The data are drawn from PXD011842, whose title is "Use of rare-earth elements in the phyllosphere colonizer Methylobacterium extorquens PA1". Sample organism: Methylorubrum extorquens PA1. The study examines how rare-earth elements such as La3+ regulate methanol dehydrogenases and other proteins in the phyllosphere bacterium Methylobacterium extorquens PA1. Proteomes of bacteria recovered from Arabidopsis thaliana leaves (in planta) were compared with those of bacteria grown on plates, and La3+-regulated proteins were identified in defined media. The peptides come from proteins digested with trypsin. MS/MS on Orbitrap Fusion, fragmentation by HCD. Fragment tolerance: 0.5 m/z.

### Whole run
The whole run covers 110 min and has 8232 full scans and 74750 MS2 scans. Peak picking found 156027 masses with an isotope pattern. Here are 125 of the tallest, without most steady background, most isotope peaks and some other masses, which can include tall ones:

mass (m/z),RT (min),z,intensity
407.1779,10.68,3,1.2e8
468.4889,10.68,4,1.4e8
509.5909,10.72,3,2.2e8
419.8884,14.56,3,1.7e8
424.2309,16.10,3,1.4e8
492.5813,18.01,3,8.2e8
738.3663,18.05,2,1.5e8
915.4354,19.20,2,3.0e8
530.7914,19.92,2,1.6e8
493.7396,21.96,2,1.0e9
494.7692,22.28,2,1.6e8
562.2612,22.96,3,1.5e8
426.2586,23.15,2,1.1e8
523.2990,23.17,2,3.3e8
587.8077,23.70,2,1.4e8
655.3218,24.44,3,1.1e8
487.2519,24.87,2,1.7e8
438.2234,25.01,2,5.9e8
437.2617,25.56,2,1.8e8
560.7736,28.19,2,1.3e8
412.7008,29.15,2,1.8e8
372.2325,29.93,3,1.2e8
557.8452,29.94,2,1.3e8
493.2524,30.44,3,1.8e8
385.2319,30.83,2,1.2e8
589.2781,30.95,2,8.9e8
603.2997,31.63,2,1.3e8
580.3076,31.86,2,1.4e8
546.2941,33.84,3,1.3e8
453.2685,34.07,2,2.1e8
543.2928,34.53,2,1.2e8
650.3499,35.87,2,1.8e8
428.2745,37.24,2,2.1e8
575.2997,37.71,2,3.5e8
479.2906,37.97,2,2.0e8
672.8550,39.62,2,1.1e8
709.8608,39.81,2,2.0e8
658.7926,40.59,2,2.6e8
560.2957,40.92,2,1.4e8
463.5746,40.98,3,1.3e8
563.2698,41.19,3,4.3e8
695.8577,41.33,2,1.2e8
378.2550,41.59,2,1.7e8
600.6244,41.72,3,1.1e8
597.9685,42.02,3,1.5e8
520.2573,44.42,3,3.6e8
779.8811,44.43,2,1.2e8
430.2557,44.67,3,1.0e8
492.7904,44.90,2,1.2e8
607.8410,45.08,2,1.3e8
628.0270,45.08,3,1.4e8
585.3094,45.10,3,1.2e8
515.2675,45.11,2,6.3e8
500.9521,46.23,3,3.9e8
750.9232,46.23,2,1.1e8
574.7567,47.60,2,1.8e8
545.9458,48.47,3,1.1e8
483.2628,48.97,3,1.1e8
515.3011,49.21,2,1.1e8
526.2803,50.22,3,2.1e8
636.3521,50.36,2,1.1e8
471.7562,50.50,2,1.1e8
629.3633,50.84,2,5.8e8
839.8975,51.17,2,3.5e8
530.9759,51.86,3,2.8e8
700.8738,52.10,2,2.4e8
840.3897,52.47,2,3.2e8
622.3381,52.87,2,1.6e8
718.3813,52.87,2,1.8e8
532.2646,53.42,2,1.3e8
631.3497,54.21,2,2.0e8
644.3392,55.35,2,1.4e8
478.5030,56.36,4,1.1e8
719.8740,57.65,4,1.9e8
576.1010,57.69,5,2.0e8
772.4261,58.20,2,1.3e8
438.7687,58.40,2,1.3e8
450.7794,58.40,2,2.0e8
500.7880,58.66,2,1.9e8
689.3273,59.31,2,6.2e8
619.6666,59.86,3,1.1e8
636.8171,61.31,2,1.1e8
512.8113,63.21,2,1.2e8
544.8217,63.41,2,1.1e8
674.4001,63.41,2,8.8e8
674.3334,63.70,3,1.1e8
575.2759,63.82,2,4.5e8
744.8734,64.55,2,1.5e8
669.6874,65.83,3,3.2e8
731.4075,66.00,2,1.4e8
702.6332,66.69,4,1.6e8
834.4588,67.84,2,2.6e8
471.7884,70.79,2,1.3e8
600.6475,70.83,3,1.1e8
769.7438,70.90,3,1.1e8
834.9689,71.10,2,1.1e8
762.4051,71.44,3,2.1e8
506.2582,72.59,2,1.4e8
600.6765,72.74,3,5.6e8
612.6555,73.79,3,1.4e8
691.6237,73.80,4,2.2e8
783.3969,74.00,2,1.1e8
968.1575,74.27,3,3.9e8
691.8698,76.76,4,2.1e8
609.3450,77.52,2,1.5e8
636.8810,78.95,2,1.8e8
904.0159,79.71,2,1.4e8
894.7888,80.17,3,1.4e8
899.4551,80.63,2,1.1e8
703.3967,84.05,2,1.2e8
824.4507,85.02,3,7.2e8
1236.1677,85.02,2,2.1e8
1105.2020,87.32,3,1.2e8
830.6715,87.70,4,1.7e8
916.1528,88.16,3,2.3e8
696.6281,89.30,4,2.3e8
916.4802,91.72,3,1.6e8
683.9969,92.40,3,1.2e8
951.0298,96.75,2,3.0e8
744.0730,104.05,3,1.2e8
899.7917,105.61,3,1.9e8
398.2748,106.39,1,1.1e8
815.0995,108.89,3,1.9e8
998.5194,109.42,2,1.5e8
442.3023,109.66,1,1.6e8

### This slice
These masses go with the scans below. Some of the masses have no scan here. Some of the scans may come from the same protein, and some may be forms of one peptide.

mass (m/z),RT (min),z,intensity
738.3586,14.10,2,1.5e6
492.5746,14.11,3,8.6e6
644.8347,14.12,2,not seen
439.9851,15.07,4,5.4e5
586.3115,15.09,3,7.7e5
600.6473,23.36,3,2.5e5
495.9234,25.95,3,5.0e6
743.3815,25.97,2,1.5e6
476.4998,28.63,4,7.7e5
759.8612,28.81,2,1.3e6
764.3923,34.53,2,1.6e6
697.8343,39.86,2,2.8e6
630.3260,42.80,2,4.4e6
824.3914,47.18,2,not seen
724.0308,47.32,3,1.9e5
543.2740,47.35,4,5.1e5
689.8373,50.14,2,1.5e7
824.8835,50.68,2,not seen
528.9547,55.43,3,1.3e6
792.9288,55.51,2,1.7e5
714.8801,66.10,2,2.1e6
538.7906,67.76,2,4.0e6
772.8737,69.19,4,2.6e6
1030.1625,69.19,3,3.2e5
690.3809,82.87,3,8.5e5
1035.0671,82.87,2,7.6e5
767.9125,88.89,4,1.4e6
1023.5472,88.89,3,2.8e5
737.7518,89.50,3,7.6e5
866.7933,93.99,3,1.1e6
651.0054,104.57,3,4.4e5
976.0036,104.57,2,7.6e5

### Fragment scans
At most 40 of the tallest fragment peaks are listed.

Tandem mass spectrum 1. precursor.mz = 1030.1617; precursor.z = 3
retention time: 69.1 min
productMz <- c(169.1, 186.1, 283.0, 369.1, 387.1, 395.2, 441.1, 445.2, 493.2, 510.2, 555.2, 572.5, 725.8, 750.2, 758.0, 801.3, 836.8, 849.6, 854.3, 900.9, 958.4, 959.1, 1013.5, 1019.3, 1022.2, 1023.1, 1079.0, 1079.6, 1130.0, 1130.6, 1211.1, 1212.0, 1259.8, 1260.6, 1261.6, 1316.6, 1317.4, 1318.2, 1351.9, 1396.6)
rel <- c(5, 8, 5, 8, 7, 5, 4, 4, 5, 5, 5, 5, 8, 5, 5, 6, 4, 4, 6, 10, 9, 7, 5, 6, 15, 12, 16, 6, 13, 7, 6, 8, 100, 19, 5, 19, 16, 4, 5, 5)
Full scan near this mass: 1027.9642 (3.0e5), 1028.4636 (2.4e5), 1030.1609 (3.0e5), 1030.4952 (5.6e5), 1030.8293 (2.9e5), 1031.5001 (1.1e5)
Marked peaks:
- 900.9: y15++
- 1022.2: y17++
- 1079.0: y18++
- 1316.6: y22++
- 1351.9: y23++
- 186.1: b2
- 387.1: b4
- 572.5: b6
- 169.1: b2-NH3
- 369.1: b4-H2O
- 441.1: b5-NH3
- 555.2: b6-NH3
- 958.4: b17-H2O++
Peptide: ANNSANPYTLEIEAC(+57.02)ERPAGHFTWAIR [90%]
Source protein: DUF1508 domain-containing protein (BK022_15025, A0A1S1P5Y1, Methylorubrum extorquens)

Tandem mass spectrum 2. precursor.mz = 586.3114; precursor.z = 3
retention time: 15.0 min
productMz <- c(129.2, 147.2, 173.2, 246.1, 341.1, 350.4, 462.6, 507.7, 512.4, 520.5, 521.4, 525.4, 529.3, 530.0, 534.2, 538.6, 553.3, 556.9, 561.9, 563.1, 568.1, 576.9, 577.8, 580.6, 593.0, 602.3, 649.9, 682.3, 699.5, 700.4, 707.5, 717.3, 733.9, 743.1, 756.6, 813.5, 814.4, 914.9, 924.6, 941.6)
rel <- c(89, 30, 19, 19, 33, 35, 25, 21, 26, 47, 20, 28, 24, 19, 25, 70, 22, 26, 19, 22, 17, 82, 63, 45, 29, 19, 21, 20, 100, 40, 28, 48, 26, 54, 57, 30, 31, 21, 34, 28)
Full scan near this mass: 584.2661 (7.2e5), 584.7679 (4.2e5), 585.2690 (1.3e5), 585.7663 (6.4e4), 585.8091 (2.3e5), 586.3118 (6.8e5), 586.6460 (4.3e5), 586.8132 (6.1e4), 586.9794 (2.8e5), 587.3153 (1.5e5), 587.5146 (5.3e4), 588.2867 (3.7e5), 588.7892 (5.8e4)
Marked peaks:
- 147.2: y1
- 246.1: y2
- 699.5: y6
- 813.5: y7
- 941.6: y8
- 593.0: y11++
- 649.9: y12++
- 707.5: y13++
- 743.1: y14++
- 538.6: y15+++
- 717.3: b8
- 530.0: b11++
- 756.6: b15++
- 129.2: y1-H2O
- 733.9: y14-H2O++
- 350.4: y6++ or b8-H2O++
- 602.3: y5 or a7
- 580.6: p-H2O+++
- 700.4: y6 M+1
Peptide: GSKADNGSVQNPDKIVK [99%]
Source protein: Peptidyl-prolyl cis-trans isomerase (KEC54_26210, A0A1P8QN12, Methylorubrum extorquens)

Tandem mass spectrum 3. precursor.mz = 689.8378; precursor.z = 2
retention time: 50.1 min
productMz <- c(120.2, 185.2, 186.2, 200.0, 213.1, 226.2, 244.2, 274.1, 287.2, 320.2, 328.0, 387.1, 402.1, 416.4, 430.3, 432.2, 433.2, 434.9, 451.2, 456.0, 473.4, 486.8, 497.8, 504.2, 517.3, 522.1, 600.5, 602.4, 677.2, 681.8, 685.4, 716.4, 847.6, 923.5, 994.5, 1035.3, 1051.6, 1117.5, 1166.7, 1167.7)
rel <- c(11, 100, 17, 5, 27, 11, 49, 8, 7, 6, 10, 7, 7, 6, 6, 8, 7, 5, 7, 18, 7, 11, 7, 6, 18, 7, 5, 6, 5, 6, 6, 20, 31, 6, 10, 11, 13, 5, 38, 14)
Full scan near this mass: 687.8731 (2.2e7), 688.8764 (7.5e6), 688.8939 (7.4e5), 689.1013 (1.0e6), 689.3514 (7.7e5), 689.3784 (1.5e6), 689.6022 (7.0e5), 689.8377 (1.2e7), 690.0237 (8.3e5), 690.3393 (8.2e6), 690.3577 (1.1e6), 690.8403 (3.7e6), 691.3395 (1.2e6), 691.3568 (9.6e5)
Marked peaks:
- 244.2: y2
- 416.4: y4
- 517.3: y5
- 716.4: y7
- 847.6: y8
- 994.5: y9
- 497.8: y9++
- 1051.6: y10
- 1166.7: y11
- 213.1: b2
- 226.2: y2-H2O
- 1117.5: b11-H2O
- 185.2: a2
- 504.2: a5
- 120.2: immonium F
- 1167.7: y11 M+1
Peptide: VIDGFMAQTGDPK [99%]
Source protein: Peptidyl-prolyl cis-trans isomerase (KEC54_26210, A0A1P8QN12, Methylorubrum extorquens)

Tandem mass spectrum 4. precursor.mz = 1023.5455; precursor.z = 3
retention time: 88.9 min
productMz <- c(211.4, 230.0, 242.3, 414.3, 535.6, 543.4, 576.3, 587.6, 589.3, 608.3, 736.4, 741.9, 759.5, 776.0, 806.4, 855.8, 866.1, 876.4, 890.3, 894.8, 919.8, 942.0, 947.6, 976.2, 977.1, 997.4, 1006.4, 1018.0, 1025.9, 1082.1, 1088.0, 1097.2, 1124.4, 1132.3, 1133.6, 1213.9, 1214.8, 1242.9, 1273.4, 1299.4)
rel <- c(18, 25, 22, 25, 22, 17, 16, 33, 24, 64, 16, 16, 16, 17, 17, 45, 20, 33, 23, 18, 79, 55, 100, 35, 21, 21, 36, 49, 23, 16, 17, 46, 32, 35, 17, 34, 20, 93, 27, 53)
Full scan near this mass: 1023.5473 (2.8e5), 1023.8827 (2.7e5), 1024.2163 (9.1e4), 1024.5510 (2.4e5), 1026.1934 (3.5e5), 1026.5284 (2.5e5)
Marked peaks:
- 589.3: y5
- 876.4: y8
- 855.8: y16++
- 919.8: y17++
- 976.2: y18++
- 1132.3: y21++
- 1213.9: y22++
- 866.1: y24+++
- 947.6: y26+++
- 230.0: b2
- 806.4: b7
Peptide: TQQDLGYAQLLKPLIGDPLKATDADIDR [90%]
Source protein: Cytochrome d terminal oxidase, subunit I (cydA, A0A2N9AVD9, Methylorubrum extorquens)

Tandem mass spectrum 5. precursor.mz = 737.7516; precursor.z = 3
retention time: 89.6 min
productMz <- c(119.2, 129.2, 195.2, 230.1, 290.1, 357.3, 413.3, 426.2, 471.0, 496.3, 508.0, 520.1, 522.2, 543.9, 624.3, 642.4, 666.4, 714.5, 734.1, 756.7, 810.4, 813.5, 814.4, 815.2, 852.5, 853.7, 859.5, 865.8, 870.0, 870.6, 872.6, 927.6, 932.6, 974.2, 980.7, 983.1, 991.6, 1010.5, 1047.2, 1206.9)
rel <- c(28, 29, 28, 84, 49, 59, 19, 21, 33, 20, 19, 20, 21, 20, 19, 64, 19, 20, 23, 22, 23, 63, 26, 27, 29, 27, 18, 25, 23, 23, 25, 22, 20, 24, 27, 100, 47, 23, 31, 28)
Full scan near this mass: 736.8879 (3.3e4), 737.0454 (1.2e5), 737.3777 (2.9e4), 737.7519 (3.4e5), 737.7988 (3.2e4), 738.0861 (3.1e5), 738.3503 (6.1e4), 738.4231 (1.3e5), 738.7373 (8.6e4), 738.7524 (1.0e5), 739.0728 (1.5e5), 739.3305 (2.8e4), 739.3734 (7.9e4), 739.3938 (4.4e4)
Marked peaks:
- 357.3: y3
- 642.4: y6
- 852.5: y8
- 980.7: y9
- 1206.9: y11
- 813.5: y15++
- 870.0: y16++
- 927.6: y17++
- 991.6: y18++
- 230.1: b2
- 129.2: y1-H2O
Peptide: TQQDLGYAQLLKPLIGDPLK [90%]
Source protein: Cytochrome d terminal oxidase, subunit I (cydA, A0A2N9AVD9, Methylorubrum extorquens)

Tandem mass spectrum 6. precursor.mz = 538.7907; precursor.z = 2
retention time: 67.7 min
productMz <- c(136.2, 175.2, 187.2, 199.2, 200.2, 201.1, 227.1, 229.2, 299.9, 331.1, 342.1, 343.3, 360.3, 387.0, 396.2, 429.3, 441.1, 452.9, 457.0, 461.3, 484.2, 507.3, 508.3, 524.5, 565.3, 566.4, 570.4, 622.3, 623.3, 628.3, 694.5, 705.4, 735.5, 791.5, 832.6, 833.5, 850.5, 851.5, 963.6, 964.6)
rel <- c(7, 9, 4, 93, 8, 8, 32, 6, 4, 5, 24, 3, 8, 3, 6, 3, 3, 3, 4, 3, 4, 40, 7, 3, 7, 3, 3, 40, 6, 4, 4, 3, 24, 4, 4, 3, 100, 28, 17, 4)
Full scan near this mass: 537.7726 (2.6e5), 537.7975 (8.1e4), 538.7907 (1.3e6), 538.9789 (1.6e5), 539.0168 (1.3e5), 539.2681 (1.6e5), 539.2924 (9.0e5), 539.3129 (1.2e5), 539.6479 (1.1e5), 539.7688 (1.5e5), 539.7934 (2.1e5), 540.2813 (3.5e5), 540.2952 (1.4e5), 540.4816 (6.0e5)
Marked peaks:
- 175.2: y1
- 360.3: y3
- 507.3: y4
- 622.3: y5
- 735.5: y6
- 850.5: y7
- 963.6: y8
- 227.1: b2
- 570.4: b5
- 832.6: y7-H2O
- 199.2: a2
- 342.1: b3 or y3-H2O
- 508.3: y4 M+1
- 623.3: y5 M+1
- 851.5: y7 M+1
- 964.6: y8 M+1
Peptide: ILDLDFANR [99%]
Source protein: FAD-binding oxidoreductase (BK022_08880, A0A1S1P747, Methylorubrum extorquens)

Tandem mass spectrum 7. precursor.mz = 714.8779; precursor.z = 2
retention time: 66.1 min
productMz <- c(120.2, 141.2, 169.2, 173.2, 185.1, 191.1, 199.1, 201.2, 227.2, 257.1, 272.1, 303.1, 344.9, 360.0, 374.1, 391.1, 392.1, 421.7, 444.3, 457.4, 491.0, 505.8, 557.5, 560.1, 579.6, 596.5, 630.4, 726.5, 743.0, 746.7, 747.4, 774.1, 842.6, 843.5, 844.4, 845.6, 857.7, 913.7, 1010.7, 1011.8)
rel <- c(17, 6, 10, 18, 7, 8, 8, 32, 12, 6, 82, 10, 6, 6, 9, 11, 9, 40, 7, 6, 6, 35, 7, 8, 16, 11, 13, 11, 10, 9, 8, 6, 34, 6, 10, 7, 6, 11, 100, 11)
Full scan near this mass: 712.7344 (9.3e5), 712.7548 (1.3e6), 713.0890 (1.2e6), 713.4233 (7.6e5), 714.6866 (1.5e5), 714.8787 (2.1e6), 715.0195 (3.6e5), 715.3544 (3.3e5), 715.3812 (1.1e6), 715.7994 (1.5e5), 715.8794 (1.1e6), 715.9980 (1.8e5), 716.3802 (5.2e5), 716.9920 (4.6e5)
Marked peaks:
- 444.3: y4
- 630.4: y6
- 842.6: y8
- 421.7: y8++
- 913.7: y9
- 457.4: y9++
- 1010.7: y10
- 505.8: y10++
- 579.6: y11++
- 201.2: b2
- 272.1: b3
- 173.2: a2
- 120.2: immonium F
- 843.5: y8 M+1
- 1011.8: y10 M+1
Peptide: SIAFPAPDADVVAR [99%]
Source protein: FAD-binding oxidoreductase (BK022_08880, A0A1S1P747, Methylorubrum extorquens)

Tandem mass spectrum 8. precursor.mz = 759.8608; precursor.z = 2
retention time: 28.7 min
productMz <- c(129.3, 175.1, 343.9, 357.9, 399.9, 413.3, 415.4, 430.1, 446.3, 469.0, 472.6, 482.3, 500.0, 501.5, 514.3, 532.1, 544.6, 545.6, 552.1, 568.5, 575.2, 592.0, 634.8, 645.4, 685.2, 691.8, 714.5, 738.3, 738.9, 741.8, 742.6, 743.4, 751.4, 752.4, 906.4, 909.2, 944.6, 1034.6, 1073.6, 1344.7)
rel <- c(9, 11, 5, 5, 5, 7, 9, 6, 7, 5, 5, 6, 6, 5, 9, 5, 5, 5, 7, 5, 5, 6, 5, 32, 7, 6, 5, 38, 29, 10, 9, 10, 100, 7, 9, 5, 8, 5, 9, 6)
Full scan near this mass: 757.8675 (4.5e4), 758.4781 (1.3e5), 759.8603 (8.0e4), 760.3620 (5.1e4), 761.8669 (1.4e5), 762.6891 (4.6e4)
Marked peaks:
- 175.1: y1
- 446.3: y4
- 575.2: y5
- 906.4: y8
- 1034.6: y9
- 645.4: y11++
- 714.5: b6
- 944.6: b8
- 1073.6: b9
- 1344.7: b12
- 343.9: y6-H2O++
Peptide: (+43.01)-ADRVQTTEEAAER [70%]
Source protein: DUF1508 domain-containing protein (BK022_15025, A0A1S1P5Y1, Methylorubrum extorquens), if the peptide is right

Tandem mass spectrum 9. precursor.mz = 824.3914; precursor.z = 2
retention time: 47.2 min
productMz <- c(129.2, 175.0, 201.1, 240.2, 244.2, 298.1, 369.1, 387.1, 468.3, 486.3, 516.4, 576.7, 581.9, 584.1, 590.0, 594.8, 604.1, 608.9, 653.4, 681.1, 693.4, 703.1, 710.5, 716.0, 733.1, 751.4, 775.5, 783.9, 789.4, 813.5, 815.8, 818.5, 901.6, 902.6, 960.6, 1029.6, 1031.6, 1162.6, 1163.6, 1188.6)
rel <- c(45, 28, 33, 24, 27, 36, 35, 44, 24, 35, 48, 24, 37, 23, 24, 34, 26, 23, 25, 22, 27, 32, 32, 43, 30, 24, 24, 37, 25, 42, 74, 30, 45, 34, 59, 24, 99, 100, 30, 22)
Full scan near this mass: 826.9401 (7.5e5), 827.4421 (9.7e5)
Marked peaks:
- 175.0: y1
- 516.4: y5
- 653.4: y6
- 813.5: y7
- 960.6: y8
- 1031.6: y9
- 1162.6: y10
- 581.9: y10++
- 710.5: y13++
- 387.1: b4
- 486.3: b5
- 298.1: b3-H2O
- 369.1: b4-H2O
- 468.3: b5-H2O
- 201.1: a2
- 815.8: p-H2O++
- 1163.6: y10 M+1
Peptide: EVSAVMAFC(+57.02)HANGVR [99%]
Source protein: FAD-binding oxidoreductase (BK022_08880, A0A1S1P747, Methylorubrum extorquens)

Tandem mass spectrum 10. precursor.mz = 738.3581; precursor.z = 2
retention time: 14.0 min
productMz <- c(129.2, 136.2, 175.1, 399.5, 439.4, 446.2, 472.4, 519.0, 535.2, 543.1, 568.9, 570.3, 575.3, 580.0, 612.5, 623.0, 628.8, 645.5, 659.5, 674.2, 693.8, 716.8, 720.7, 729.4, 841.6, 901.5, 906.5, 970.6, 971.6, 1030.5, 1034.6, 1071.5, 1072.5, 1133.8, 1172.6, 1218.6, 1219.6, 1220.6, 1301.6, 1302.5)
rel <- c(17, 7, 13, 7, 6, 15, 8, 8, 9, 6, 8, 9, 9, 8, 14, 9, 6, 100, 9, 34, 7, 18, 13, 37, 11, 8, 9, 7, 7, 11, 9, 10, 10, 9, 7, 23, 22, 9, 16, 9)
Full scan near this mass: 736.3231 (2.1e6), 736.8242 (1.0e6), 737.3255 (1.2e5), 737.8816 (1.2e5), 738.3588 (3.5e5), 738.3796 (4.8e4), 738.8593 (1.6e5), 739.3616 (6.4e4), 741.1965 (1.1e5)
Marked peaks:
- 175.1: y1
- 446.2: y4
- 575.3: y5
- 906.5: y8
- 1034.6: y9
- 1133.8: y10
- 645.5: y11++
- 570.3: b5
- 901.5: b8
- 1030.5: b9
- 1172.6: b11
- 1301.6: b12
- 693.8: y12-H2O++
- 729.4: p-H2O++
- 1302.5: b12 M+1
Peptide: ADRVQTTEEAAER [99%]
Source protein: DUF1508 domain-containing protein (BK022_15025, A0A1S1P5Y1, Methylorubrum extorquens)

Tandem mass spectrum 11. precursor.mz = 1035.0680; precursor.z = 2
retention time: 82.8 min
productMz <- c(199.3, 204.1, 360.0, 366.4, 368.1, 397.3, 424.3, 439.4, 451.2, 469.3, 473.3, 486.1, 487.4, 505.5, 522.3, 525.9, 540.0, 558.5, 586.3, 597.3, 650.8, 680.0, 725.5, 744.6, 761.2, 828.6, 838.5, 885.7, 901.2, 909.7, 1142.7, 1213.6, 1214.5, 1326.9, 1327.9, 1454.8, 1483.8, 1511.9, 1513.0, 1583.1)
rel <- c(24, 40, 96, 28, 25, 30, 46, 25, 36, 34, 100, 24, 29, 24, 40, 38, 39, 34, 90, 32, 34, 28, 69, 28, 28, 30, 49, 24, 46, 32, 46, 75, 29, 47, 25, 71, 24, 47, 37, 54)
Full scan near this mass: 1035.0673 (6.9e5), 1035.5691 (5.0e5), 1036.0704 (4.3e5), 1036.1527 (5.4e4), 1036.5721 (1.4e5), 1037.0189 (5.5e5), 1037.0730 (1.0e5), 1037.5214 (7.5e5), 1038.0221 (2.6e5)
Marked peaks:
- 204.1: y2
- 360.0: y4
- 473.3: y5
- 586.3: y6
- 885.7: y9
- 1142.7: y11
- 1213.6: y12
- 1326.9: y13
- 1454.8: y15
- 1511.9: y16
- 1583.1: y17
- 487.4: b6
- 558.5: b7
- 1483.8: b17
- 469.3: b6-H2O
- 597.3: b8-H2O
- 725.5: b10-H2O
- 838.5: b11-H2O
- 1214.5: y12 M+1
- 1327.9: y13 M+1
- 1513.0: y16 M+1
Peptide: GAGTSLAGGAIAQEDAIILGVGK [99%]
Source protein: FAD-binding oxidoreductase (BK022_08880, A0A1S1P747, Methylorubrum extorquens)

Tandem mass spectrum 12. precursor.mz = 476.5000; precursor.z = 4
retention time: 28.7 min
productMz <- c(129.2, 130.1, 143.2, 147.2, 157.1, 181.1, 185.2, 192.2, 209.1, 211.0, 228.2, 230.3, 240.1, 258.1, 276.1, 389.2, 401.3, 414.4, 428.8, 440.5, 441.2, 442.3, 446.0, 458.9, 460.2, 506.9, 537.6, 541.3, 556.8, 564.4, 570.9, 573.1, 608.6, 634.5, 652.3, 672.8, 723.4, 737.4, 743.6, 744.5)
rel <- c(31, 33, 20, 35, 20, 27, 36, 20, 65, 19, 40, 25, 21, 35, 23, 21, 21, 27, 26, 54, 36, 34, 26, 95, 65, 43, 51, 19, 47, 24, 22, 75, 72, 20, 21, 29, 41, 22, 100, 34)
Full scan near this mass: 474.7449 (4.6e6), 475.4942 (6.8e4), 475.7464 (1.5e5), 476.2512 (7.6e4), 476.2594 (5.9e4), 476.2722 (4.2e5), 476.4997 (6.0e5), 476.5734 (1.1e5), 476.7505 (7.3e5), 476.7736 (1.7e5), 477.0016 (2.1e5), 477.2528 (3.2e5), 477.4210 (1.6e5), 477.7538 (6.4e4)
Marked peaks:
- 147.2: y1
- 276.1: y2
- 389.2: y3
- 460.2: y4
- 537.6: y10++
- 573.1: y11++
- 608.6: y12++
- 672.8: y13++
- 737.4: y14++
- 228.2: b2
- 211.0: b2-NH3
- 541.3: b5-H2O
Peptide: VQTTEEAAERSGLAALEK [99%]
Source protein: DUF1508 domain-containing protein (BK022_15025, A0A1S1P5Y1, Methylorubrum extorquens)

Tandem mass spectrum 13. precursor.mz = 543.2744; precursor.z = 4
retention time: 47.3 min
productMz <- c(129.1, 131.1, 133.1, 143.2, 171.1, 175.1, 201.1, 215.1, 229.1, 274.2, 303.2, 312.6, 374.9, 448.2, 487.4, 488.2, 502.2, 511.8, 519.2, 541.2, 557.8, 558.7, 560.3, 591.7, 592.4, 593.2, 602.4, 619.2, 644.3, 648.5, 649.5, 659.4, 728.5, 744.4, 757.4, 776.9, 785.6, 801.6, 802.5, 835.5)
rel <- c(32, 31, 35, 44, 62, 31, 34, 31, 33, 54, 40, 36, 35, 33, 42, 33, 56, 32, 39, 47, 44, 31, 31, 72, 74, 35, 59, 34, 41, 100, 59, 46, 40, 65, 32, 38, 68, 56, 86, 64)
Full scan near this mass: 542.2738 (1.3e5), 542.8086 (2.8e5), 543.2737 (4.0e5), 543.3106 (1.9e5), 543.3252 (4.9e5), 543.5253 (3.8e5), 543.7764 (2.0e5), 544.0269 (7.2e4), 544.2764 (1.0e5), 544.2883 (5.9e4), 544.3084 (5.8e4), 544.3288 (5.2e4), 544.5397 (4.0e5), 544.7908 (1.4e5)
Marked peaks:
- 175.1: y1
- 303.2: y2
- 602.4: y5
- 541.2: y10++
- 591.7: y11++
- 648.5: y12++
- 728.5: y13++
- 785.6: y15++
- 274.2: b2
- 502.2: b4
Peptide: LC(+57.02)VEVGGC(+57.02)LTGEHGVGIEKR [99%]
Source protein: FAD-binding oxidoreductase (BK022_08880, A0A1S1P747, Methylorubrum extorquens)

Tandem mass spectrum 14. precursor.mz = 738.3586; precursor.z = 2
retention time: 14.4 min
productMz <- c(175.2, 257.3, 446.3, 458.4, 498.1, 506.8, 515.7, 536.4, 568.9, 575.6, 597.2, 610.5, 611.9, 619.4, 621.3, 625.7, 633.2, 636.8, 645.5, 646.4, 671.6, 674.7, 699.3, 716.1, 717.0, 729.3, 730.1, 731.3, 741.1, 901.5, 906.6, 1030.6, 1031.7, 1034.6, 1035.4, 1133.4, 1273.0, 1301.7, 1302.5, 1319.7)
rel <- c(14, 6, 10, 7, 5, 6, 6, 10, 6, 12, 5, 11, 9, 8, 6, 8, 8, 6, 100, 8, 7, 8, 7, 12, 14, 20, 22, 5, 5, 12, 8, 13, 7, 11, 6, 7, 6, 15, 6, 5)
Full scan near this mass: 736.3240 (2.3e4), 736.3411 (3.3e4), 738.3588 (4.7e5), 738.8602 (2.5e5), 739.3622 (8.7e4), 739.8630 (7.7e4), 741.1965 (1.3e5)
The same precursor as scan 10 and at about the same time. Recurring here: scan 10's b9, b12, y1, y4, y5, y8, y9 and y11++.
Marked peaks:
- 175.2: y1
- 446.3: y4
- 575.6: y5
- 906.6: y8
- 1034.6: y9
- 645.5: y11++
- 901.5: b8
- 1030.6: b9
- 1301.7: b12
- 729.3: p-H2O++
- 1031.7: b9 M+1
- 1035.4: y9 M+1
- 1302.5: b12 M+1
Peptide: ADRVQTTEEAAER [99%]
Source protein: DUF1508 domain-containing protein (BK022_15025, A0A1S1P5Y1, Methylorubrum extorquens)

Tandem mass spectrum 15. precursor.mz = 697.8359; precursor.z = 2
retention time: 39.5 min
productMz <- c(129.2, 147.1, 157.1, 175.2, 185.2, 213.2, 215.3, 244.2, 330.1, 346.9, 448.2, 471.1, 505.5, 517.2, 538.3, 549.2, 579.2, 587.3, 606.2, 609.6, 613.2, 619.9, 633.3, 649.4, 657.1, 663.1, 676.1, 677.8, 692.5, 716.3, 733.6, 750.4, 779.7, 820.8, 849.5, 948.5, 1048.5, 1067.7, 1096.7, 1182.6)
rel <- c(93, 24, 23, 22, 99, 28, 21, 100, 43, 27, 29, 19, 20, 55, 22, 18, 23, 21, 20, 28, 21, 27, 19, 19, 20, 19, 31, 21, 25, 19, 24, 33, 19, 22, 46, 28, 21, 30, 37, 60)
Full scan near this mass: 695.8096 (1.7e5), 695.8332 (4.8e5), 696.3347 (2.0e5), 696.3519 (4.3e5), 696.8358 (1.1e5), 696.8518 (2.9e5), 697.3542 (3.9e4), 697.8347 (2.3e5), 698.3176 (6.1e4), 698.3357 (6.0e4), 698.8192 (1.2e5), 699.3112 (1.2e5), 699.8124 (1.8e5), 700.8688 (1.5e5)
Against scan 3, the neutral mass is about 16.00 Da heavier. Shared peaks include scan 3's b2, y2, y5 and y7. Shifted by that mass: scan 3's y10 to 1067.7, y11 to 1182.6.
Marked peaks:
- 147.1: y1
- 244.2: y2
- 517.2: y5
- 716.3: y7
- 1067.7: y10
- 1182.6: y11
- 213.2: b2
- 750.4: b7
- 129.2: y1-H2O
- 185.2: a2
Peptide: VIDGFM(+15.99)AQTGDPK [99%]
Source protein: Peptidyl-prolyl cis-trans isomerase (KEC54_26210, A0A1P8QN12, Methylorubrum extorquens)

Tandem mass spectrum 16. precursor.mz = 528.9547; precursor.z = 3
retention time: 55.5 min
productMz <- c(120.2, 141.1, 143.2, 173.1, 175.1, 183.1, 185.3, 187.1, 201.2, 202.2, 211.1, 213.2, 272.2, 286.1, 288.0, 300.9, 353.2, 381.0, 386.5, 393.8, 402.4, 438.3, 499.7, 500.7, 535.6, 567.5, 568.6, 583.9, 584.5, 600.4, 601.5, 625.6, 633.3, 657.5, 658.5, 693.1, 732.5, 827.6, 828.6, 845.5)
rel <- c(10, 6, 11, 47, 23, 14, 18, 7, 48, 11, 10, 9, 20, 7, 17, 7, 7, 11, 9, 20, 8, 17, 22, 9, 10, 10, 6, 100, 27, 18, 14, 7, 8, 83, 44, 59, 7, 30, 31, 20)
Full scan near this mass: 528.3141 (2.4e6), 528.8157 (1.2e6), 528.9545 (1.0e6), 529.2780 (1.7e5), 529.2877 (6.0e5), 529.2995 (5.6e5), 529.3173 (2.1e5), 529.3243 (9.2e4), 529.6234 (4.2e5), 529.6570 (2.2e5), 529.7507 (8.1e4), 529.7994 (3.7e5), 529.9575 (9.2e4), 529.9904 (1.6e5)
Against scan 7, this peptide measures about 156.10 Da heavier. Shared peaks include scan 7's b2 and b3. Shifted by that mass, divided by the ion's charge: that scan's y4 to 600.4 (y5 here), y8++ to 499.7 (y9++ here), y9++ to 535.6 (y10++ here), y10++ to 583.9 (y11++ here), y11++ to 657.5 (y12++ here).
Marked peaks:
- 175.1: y1
- 402.4: y3
- 600.4: y5
- 300.9: y5++
- 393.8: y7++
- 499.7: y9++
- 535.6: y10++
- 583.9: y11++
- 657.5: y12++
- 693.1: y13++
- 201.2: b2
- 272.2: b3
- 183.1: b2-H2O
- 173.1: a2
- 120.2: immonium F
Peptide: SIAFPAPDADVVARR [99%]
Source protein: FAD-binding oxidoreductase (BK022_08880, A0A1S1P747, Methylorubrum extorquens)

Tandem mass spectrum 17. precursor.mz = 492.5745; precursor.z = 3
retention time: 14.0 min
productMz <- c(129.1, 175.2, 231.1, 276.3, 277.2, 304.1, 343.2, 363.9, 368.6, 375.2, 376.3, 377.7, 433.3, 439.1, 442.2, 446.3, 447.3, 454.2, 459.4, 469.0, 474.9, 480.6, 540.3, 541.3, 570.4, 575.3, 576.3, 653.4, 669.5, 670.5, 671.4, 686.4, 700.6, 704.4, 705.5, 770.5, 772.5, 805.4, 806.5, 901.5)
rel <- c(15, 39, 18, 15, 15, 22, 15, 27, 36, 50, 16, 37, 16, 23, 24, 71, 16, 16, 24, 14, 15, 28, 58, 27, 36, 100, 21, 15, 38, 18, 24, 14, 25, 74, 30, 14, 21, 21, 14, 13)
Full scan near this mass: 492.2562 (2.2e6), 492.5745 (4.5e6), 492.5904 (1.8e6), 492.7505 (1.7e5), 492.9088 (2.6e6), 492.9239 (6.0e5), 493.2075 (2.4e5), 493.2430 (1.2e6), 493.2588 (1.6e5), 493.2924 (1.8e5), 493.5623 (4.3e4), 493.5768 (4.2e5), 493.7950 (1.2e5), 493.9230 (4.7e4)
Same neutral mass as scan 10, in a different charge state and at about the same time. Recurring here: that scan's b5, b8, y1, y4 and y5.
Marked peaks:
- 175.2: y1
- 304.1: y2
- 375.2: y3
- 446.3: y4
- 575.3: y5
- 704.4: y6
- 805.4: y7
- 454.2: y8++
- 469.0: y12+++
- 343.2: b3
- 570.4: b5
- 671.4: b6
- 772.5: b7
- 901.5: b8
- 686.4: y6-H2O
- 377.7: b7-H2O++
- 442.2: b4 or b8-H2O++
- 376.3: y3 M+1
- 447.3: y4 M+1
- 576.3: y5 M+1
- 705.5: y6 M+1
- 806.5: y7 M+1
Peptide: ADRVQTTEEAAER [99%]
Source protein: DUF1508 domain-containing protein (BK022_15025, A0A1S1P5Y1, Methylorubrum extorquens)

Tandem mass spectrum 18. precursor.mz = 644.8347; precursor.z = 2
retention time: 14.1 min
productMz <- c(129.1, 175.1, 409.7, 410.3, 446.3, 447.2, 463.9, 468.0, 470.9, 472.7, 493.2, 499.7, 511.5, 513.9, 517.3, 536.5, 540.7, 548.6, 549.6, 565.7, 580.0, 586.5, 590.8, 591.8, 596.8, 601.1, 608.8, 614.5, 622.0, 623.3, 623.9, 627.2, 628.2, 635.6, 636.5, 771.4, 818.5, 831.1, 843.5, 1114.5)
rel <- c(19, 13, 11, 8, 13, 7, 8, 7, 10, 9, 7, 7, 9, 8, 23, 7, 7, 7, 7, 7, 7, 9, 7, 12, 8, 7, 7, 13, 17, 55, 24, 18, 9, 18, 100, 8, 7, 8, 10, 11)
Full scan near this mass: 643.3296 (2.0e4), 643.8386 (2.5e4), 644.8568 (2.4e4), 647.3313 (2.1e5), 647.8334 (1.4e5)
Marked peaks: none
Peptide: unassigned

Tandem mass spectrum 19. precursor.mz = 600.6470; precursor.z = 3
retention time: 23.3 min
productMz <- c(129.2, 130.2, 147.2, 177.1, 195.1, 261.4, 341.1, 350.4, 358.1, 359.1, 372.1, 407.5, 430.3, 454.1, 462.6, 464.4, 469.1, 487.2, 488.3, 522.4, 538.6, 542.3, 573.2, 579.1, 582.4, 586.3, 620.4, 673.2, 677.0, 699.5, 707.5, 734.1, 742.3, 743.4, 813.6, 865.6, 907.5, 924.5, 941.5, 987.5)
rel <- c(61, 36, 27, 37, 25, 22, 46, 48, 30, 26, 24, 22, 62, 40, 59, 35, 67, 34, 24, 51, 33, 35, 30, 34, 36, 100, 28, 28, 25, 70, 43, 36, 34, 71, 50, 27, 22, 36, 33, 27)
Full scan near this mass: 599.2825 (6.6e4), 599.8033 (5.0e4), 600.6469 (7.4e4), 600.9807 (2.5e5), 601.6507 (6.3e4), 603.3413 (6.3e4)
Against scan 2, this peptide measures about 43.01 Da heavier. Shared peaks include scan 2's y1, y6, y7, y8, y13++, y14++ and y15+++.
Marked peaks:
- 147.2: y1
- 487.2: y4
- 699.5: y6
- 350.4: y6++
- 813.6: y7
- 407.5: y7++
- 941.5: y8
- 707.5: y13++
- 743.4: y14++
- 538.6: y15+++
- 673.2: b7
- 430.3: b9++
- 987.5: b10
- 129.2: y1-H2O
- 372.1: b8-H2O++ or b8-NH3++
Peptide: (+43.01)-GSKADNGSVQNPDKIVK [65%]; or GSK(+43.01)ADNGSVQNPDKIVK [5%]
Source protein: Peptidyl-prolyl cis-trans isomerase (KEC54_26210, A0A1P8QN12, Methylorubrum extorquens), if the peptide is right

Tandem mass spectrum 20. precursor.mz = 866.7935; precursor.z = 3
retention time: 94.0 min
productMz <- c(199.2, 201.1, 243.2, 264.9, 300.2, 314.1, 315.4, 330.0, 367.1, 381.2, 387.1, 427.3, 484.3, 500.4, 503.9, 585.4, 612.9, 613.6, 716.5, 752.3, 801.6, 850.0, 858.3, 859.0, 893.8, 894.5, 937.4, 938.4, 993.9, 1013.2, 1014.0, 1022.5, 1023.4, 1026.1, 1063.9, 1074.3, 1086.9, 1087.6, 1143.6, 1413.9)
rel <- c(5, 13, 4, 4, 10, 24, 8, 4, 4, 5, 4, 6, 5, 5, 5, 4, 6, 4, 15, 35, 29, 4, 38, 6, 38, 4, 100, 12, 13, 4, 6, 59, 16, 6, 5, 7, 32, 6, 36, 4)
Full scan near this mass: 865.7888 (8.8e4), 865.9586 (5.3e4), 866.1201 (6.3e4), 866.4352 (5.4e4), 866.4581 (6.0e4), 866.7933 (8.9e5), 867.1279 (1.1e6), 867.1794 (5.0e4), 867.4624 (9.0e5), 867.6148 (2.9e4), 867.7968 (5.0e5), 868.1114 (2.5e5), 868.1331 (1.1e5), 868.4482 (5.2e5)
Marked peaks:
- 716.5: y12++
- 752.3: y13++
- 801.6: y14++
- 858.3: y15++
- 893.8: y16++
- 937.4: y17++
- 993.9: y18++
- 1022.5: y19++
- 1086.9: y20++
- 201.1: b2
- 314.1: b3
- 427.3: b4
- 613.6: b6
- 585.4: a6
Peptide: EAIIEGLSALVAPESLVTTEDERR [90%]
Source protein: FAD-binding oxidoreductase (BK022_08880, A0A1S1P747, Methylorubrum extorquens)

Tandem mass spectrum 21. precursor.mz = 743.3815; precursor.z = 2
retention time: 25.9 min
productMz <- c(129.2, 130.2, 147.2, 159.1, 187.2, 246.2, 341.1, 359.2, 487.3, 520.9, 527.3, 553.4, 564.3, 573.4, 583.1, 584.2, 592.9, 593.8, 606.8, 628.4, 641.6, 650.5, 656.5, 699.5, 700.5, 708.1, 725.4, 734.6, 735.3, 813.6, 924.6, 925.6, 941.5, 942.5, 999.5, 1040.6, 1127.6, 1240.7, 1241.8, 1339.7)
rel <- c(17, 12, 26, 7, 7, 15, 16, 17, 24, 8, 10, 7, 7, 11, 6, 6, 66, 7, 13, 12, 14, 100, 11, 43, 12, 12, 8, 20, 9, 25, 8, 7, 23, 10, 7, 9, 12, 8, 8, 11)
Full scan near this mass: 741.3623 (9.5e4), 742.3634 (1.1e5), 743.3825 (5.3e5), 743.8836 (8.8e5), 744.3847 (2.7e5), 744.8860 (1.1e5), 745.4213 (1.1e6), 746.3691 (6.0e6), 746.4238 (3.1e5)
Against scan 2, this peptide measures about 271.16 Da lighter. Shared peaks include that scan's y1, y2, y6, y7, y8 and y11++.
Marked peaks:
- 147.2: y1
- 246.2: y2
- 487.3: y4
- 699.5: y6
- 813.6: y7
- 941.5: y8
- 1040.6: y9
- 520.9: y9++
- 592.9: y11++
- 650.5: y12++
- 708.1: y13++
- 187.2: b2
- 999.5: b10
- 1240.7: b12
- 1339.7: b13
- 129.2: y1-H2O
- 924.6: y8-NH3
- 641.6: y12-H2O++
- 341.1: b4-H2O
- 527.3: b6-H2O
- 159.1: a2
- 359.2: b4 or y3
- 1127.6: y10 or b11
- 734.6: p-H2O++
- 735.3: p-NH3++
- 700.5: y6 M+1
- 942.5: y8 M+1
Peptide: ADN(+0.98)GSVQNPDKIVK [98%]
Source protein: Peptidyl-prolyl cis-trans isomerase (KEC54_26210, A0A1P8QN12, Methylorubrum extorquens)

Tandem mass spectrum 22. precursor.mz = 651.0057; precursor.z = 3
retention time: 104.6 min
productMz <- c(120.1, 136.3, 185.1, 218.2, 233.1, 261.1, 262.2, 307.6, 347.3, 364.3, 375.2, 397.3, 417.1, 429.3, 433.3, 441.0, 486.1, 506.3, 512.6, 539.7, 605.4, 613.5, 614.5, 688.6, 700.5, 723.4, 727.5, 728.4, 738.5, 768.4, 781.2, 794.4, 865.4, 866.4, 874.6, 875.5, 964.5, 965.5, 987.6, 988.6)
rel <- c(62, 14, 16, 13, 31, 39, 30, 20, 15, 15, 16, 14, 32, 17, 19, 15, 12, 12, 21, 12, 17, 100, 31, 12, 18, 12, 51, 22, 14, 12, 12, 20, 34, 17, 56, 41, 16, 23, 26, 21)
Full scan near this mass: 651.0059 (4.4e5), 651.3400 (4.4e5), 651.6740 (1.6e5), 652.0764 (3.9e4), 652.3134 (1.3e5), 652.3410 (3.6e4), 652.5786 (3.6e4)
Marked peaks:
- 218.2: y2
- 417.1: y4
- 613.5: y6
- 727.5: y7
- 364.3: y7++
- 874.6: y8
- 987.6: y9
- 688.6: y13++
- 261.1: b2
- 723.4: b6
- 794.4: b7
- 865.4: b8
- 964.5: b9
- 539.7: b10++
- 768.4: b14++
- 233.1: a2
- 433.3: b8++ or a4
- 120.1: immonium F
- 614.5: y6 M+1
- 728.4: y7 M+1
- 866.4: b8 M+1
Peptide: MEVTDFAAVIFNPVAQAK [99%]
Source protein: Cytochrome d terminal oxidase, subunit I (cydA, A0A2N9AVD9, Methylorubrum extorquens)

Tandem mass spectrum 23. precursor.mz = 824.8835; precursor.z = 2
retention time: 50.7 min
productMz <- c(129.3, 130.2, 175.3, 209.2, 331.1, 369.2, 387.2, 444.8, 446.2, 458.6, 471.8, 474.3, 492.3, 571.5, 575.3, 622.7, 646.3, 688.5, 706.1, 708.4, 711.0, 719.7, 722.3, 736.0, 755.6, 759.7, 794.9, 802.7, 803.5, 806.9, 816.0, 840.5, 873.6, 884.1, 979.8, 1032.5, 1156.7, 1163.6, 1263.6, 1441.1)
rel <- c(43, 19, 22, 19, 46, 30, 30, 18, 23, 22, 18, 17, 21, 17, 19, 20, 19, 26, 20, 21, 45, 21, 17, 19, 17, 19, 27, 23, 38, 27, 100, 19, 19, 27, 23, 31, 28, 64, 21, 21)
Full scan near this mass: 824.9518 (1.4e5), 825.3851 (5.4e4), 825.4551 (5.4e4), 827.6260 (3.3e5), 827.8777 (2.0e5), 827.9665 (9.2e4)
Compared with scan 9, this peptide measures about 0.98 Da heavier. The peaks in common include that scan's b4, y1 and y13++.
Marked peaks:
- 175.3: y1
- 331.1: y3
- 446.2: y4
- 1032.5: y9
- 1163.6: y10
- 711.0: y13++
- 387.2: b4
- 369.2: b4-H2O
- 688.5: b7 or b13++
- 816.0: p-H2O++
Peptide: EVSAVMAFC(+57.02)HAN(+0.98)GVR [98%]
Source protein: FAD-binding oxidoreductase (BK022_08880, A0A1S1P747, Methylorubrum extorquens)

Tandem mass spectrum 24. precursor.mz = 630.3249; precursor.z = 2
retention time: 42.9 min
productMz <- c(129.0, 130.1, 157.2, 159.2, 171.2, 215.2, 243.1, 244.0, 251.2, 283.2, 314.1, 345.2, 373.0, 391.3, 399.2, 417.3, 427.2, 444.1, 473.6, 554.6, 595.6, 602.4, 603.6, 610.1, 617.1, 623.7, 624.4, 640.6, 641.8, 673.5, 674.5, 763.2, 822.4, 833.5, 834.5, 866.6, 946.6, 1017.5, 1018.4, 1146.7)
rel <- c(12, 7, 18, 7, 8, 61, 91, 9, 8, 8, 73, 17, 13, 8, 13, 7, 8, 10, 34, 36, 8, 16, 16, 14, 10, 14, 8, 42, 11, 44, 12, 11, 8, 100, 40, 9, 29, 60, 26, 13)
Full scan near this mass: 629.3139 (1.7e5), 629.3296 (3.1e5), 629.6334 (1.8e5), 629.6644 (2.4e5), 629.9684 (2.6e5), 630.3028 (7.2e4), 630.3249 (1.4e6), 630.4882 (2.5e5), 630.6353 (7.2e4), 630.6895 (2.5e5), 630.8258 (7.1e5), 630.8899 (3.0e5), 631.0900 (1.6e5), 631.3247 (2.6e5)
Marked peaks:
- 345.2: y3
- 473.6: y4
- 602.4: y5
- 673.5: y6
- 833.5: y7
- 417.3: y7++
- 946.6: y8
- 1017.5: y9
- 1146.7: y10
- 243.1: b2
- 314.1: b3
- 427.2: b4
- 157.2: y1-H2O
- 215.2: a2
- 399.2: a4
- 674.5: y6 M+1
- 834.5: y7 M+1
- 1018.4: y9 M+1
Peptide: IEAIC(+57.02)AEQGLR [99%]
Source protein: FAD-binding oxidoreductase (BK022_08880, A0A1S1P747, Methylorubrum extorquens)

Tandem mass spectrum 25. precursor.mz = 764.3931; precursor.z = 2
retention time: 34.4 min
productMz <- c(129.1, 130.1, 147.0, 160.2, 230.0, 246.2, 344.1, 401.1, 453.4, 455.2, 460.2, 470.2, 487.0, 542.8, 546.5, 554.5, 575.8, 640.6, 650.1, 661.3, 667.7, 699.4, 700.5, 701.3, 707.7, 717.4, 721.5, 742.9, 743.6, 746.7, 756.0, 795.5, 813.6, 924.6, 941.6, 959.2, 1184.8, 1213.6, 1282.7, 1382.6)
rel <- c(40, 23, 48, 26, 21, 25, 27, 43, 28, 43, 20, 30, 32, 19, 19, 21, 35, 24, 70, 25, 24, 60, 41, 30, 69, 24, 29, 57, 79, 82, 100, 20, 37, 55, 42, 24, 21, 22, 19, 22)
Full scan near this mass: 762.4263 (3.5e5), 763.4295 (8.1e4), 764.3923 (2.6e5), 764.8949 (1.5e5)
Relative to scan 21, the neutral mass is about 42.02 Da heavier. Recurring here: that scan's y1, y2, y6, y7, y8, y12++ and y13++. Shifted by that mass: that scan's b12 to 1282.7.
Marked peaks:
- 147.0: y1
- 246.2: y2
- 699.4: y6
- 813.6: y7
- 941.6: y8
- 1184.8: y11
- 650.1: y12++
- 707.7: y13++
- 230.0: b2
- 344.1: b3
- 401.1: b4
- 1282.7: b12
- 129.1: y1-H2O
- 795.5: y7-H2O
- 470.2: b5-H2O
- 460.2: a5
Peptide: (+43.01)-ADNGSVQNPDKIVK [85%]
Source protein: Peptidyl-prolyl cis-trans isomerase (KEC54_26210, A0A1P8QN12, Methylorubrum extorquens)

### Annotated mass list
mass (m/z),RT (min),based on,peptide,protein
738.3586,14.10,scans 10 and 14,ADRVQTTEEAAER,DUF1508 domain-containing protein (A0A1S1P5Y1)
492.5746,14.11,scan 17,ADRVQTTEEAAER,DUF1508 domain-containing protein (A0A1S1P5Y1)
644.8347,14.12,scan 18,no label,-
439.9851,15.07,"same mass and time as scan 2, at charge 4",GSKADNGSVQNPDKIVK,Peptidyl-prolyl cis-trans isomerase (A0A1P8QN12)
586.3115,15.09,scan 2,GSKADNGSVQNPDKIVK,Peptidyl-prolyl cis-trans isomerase (A0A1P8QN12)
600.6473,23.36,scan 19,(+43.01)-GSKADNGSVQNPDKIVK (uncertain),"Peptidyl-prolyl cis-trans isomerase (A0A1P8QN12), if the peptide is right"
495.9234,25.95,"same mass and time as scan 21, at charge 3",ADN(+0.98)GSVQNPDKIVK,Peptidyl-prolyl cis-trans isomerase (A0A1P8QN12)
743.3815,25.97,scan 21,ADN(+0.98)GSVQNPDKIVK,Peptidyl-prolyl cis-trans isomerase (A0A1P8QN12)
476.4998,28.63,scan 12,VQTTEEAAERSGLAALEK,DUF1508 domain-containing protein (A0A1S1P5Y1)
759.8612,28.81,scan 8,(+43.01)-ADRVQTTEEAAER (uncertain),"DUF1508 domain-containing protein (A0A1S1P5Y1), if the peptide is right"
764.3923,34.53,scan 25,(+43.01)-ADNGSVQNPDKIVK,Peptidyl-prolyl cis-trans isomerase (A0A1P8QN12)
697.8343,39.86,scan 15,VIDGFM(+15.99)AQTGDPK,Peptidyl-prolyl cis-trans isomerase (A0A1P8QN12)
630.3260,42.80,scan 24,IEAIC(+57.02)AEQGLR,FAD-binding oxidoreductase (A0A1S1P747)
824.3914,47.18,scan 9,EVSAVMAFC(+57.02)HANGVR,FAD-binding oxidoreductase (A0A1S1P747)
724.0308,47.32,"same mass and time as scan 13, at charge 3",LC(+57.02)VEVGGC(+57.02)LTGEHGVGIEKR,FAD-binding oxidoreductase (A0A1S1P747)
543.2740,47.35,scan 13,LC(+57.02)VEVGGC(+57.02)LTGEHGVGIEKR,FAD-binding oxidoreductase (A0A1S1P747)
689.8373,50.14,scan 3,VIDGFMAQTGDPK,Peptidyl-prolyl cis-trans isomerase (A0A1P8QN12)
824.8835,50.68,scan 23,EVSAVMAFC(+57.02)HAN(+0.98)GVR,FAD-binding oxidoreductase (A0A1S1P747)
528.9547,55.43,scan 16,SIAFPAPDADVVARR,FAD-binding oxidoreductase (A0A1S1P747)
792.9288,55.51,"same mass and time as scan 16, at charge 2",SIAFPAPDADVVARR,FAD-binding oxidoreductase (A0A1S1P747)
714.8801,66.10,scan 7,SIAFPAPDADVVAR,FAD-binding oxidoreductase (A0A1S1P747)
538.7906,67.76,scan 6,ILDLDFANR,FAD-binding oxidoreductase (A0A1S1P747)
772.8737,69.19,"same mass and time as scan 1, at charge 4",ANNSANPYTLEIEAC(+57.02)ERPAGHFTWAIR,DUF1508 domain-containing protein (A0A1S1P5Y1)
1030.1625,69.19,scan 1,ANNSANPYTLEIEAC(+57.02)ERPAGHFTWAIR,DUF1508 domain-containing protein (A0A1S1P5Y1)
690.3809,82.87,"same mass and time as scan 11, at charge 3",GAGTSLAGGAIAQEDAIILGVGK,FAD-binding oxidoreductase (A0A1S1P747)
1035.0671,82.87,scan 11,GAGTSLAGGAIAQEDAIILGVGK,FAD-binding oxidoreductase (A0A1S1P747)
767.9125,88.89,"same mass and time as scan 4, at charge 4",TQQDLGYAQLLKPLIGDPLKATDADIDR,cydA
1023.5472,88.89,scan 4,TQQDLGYAQLLKPLIGDPLKATDADIDR,cydA
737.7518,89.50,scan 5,TQQDLGYAQLLKPLIGDPLK,cydA
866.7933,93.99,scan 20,EAIIEGLSALVAPESLVTTEDERR,FAD-binding oxidoreductase (A0A1S1P747)
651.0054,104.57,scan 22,MEVTDFAAVIFNPVAQAK,cydA
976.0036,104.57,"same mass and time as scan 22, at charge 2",MEVTDFAAVIFNPVAQAK,cydA

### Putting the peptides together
- Scans 1, 10, 12, 14 and 17: 3 peptides of DUF1508 domain-containing protein (BK022_15025, A0A1S1P5Y1, Methylorubrum extorquens). These scans cover residues 2-28 and 37-57 of its 64 residues. Scan 8 may belong here too.
- Scans 2, 3, 15, 21 and 25: 3 peptides of Peptidyl-prolyl cis-trans isomerase (KEC54_26210, A0A1P8QN12, Methylorubrum extorquens). These scans cover residues 70-82 and 156-172 of its 180 residues. Scan 19 may belong here too.
- Scans 4, 5 and 22: 3 peptides of Cytochrome d terminal oxidase, subunit I (cydA, A0A2N9AVD9, Methylorubrum extorquens). These scans cover residues 168-185 and 349-376 of its 529 residues.
- Scans 6, 7, 9, 11, 13, 16, 20, 23 and 24: 8 peptides of FAD-binding oxidoreductase (BK022_08880, A0A1S1P747, Methylorubrum extorquens). These scans cover residues 2-40, 65-79, 84-106, 110-118, 367-377 and 416-435 of its 477 residues.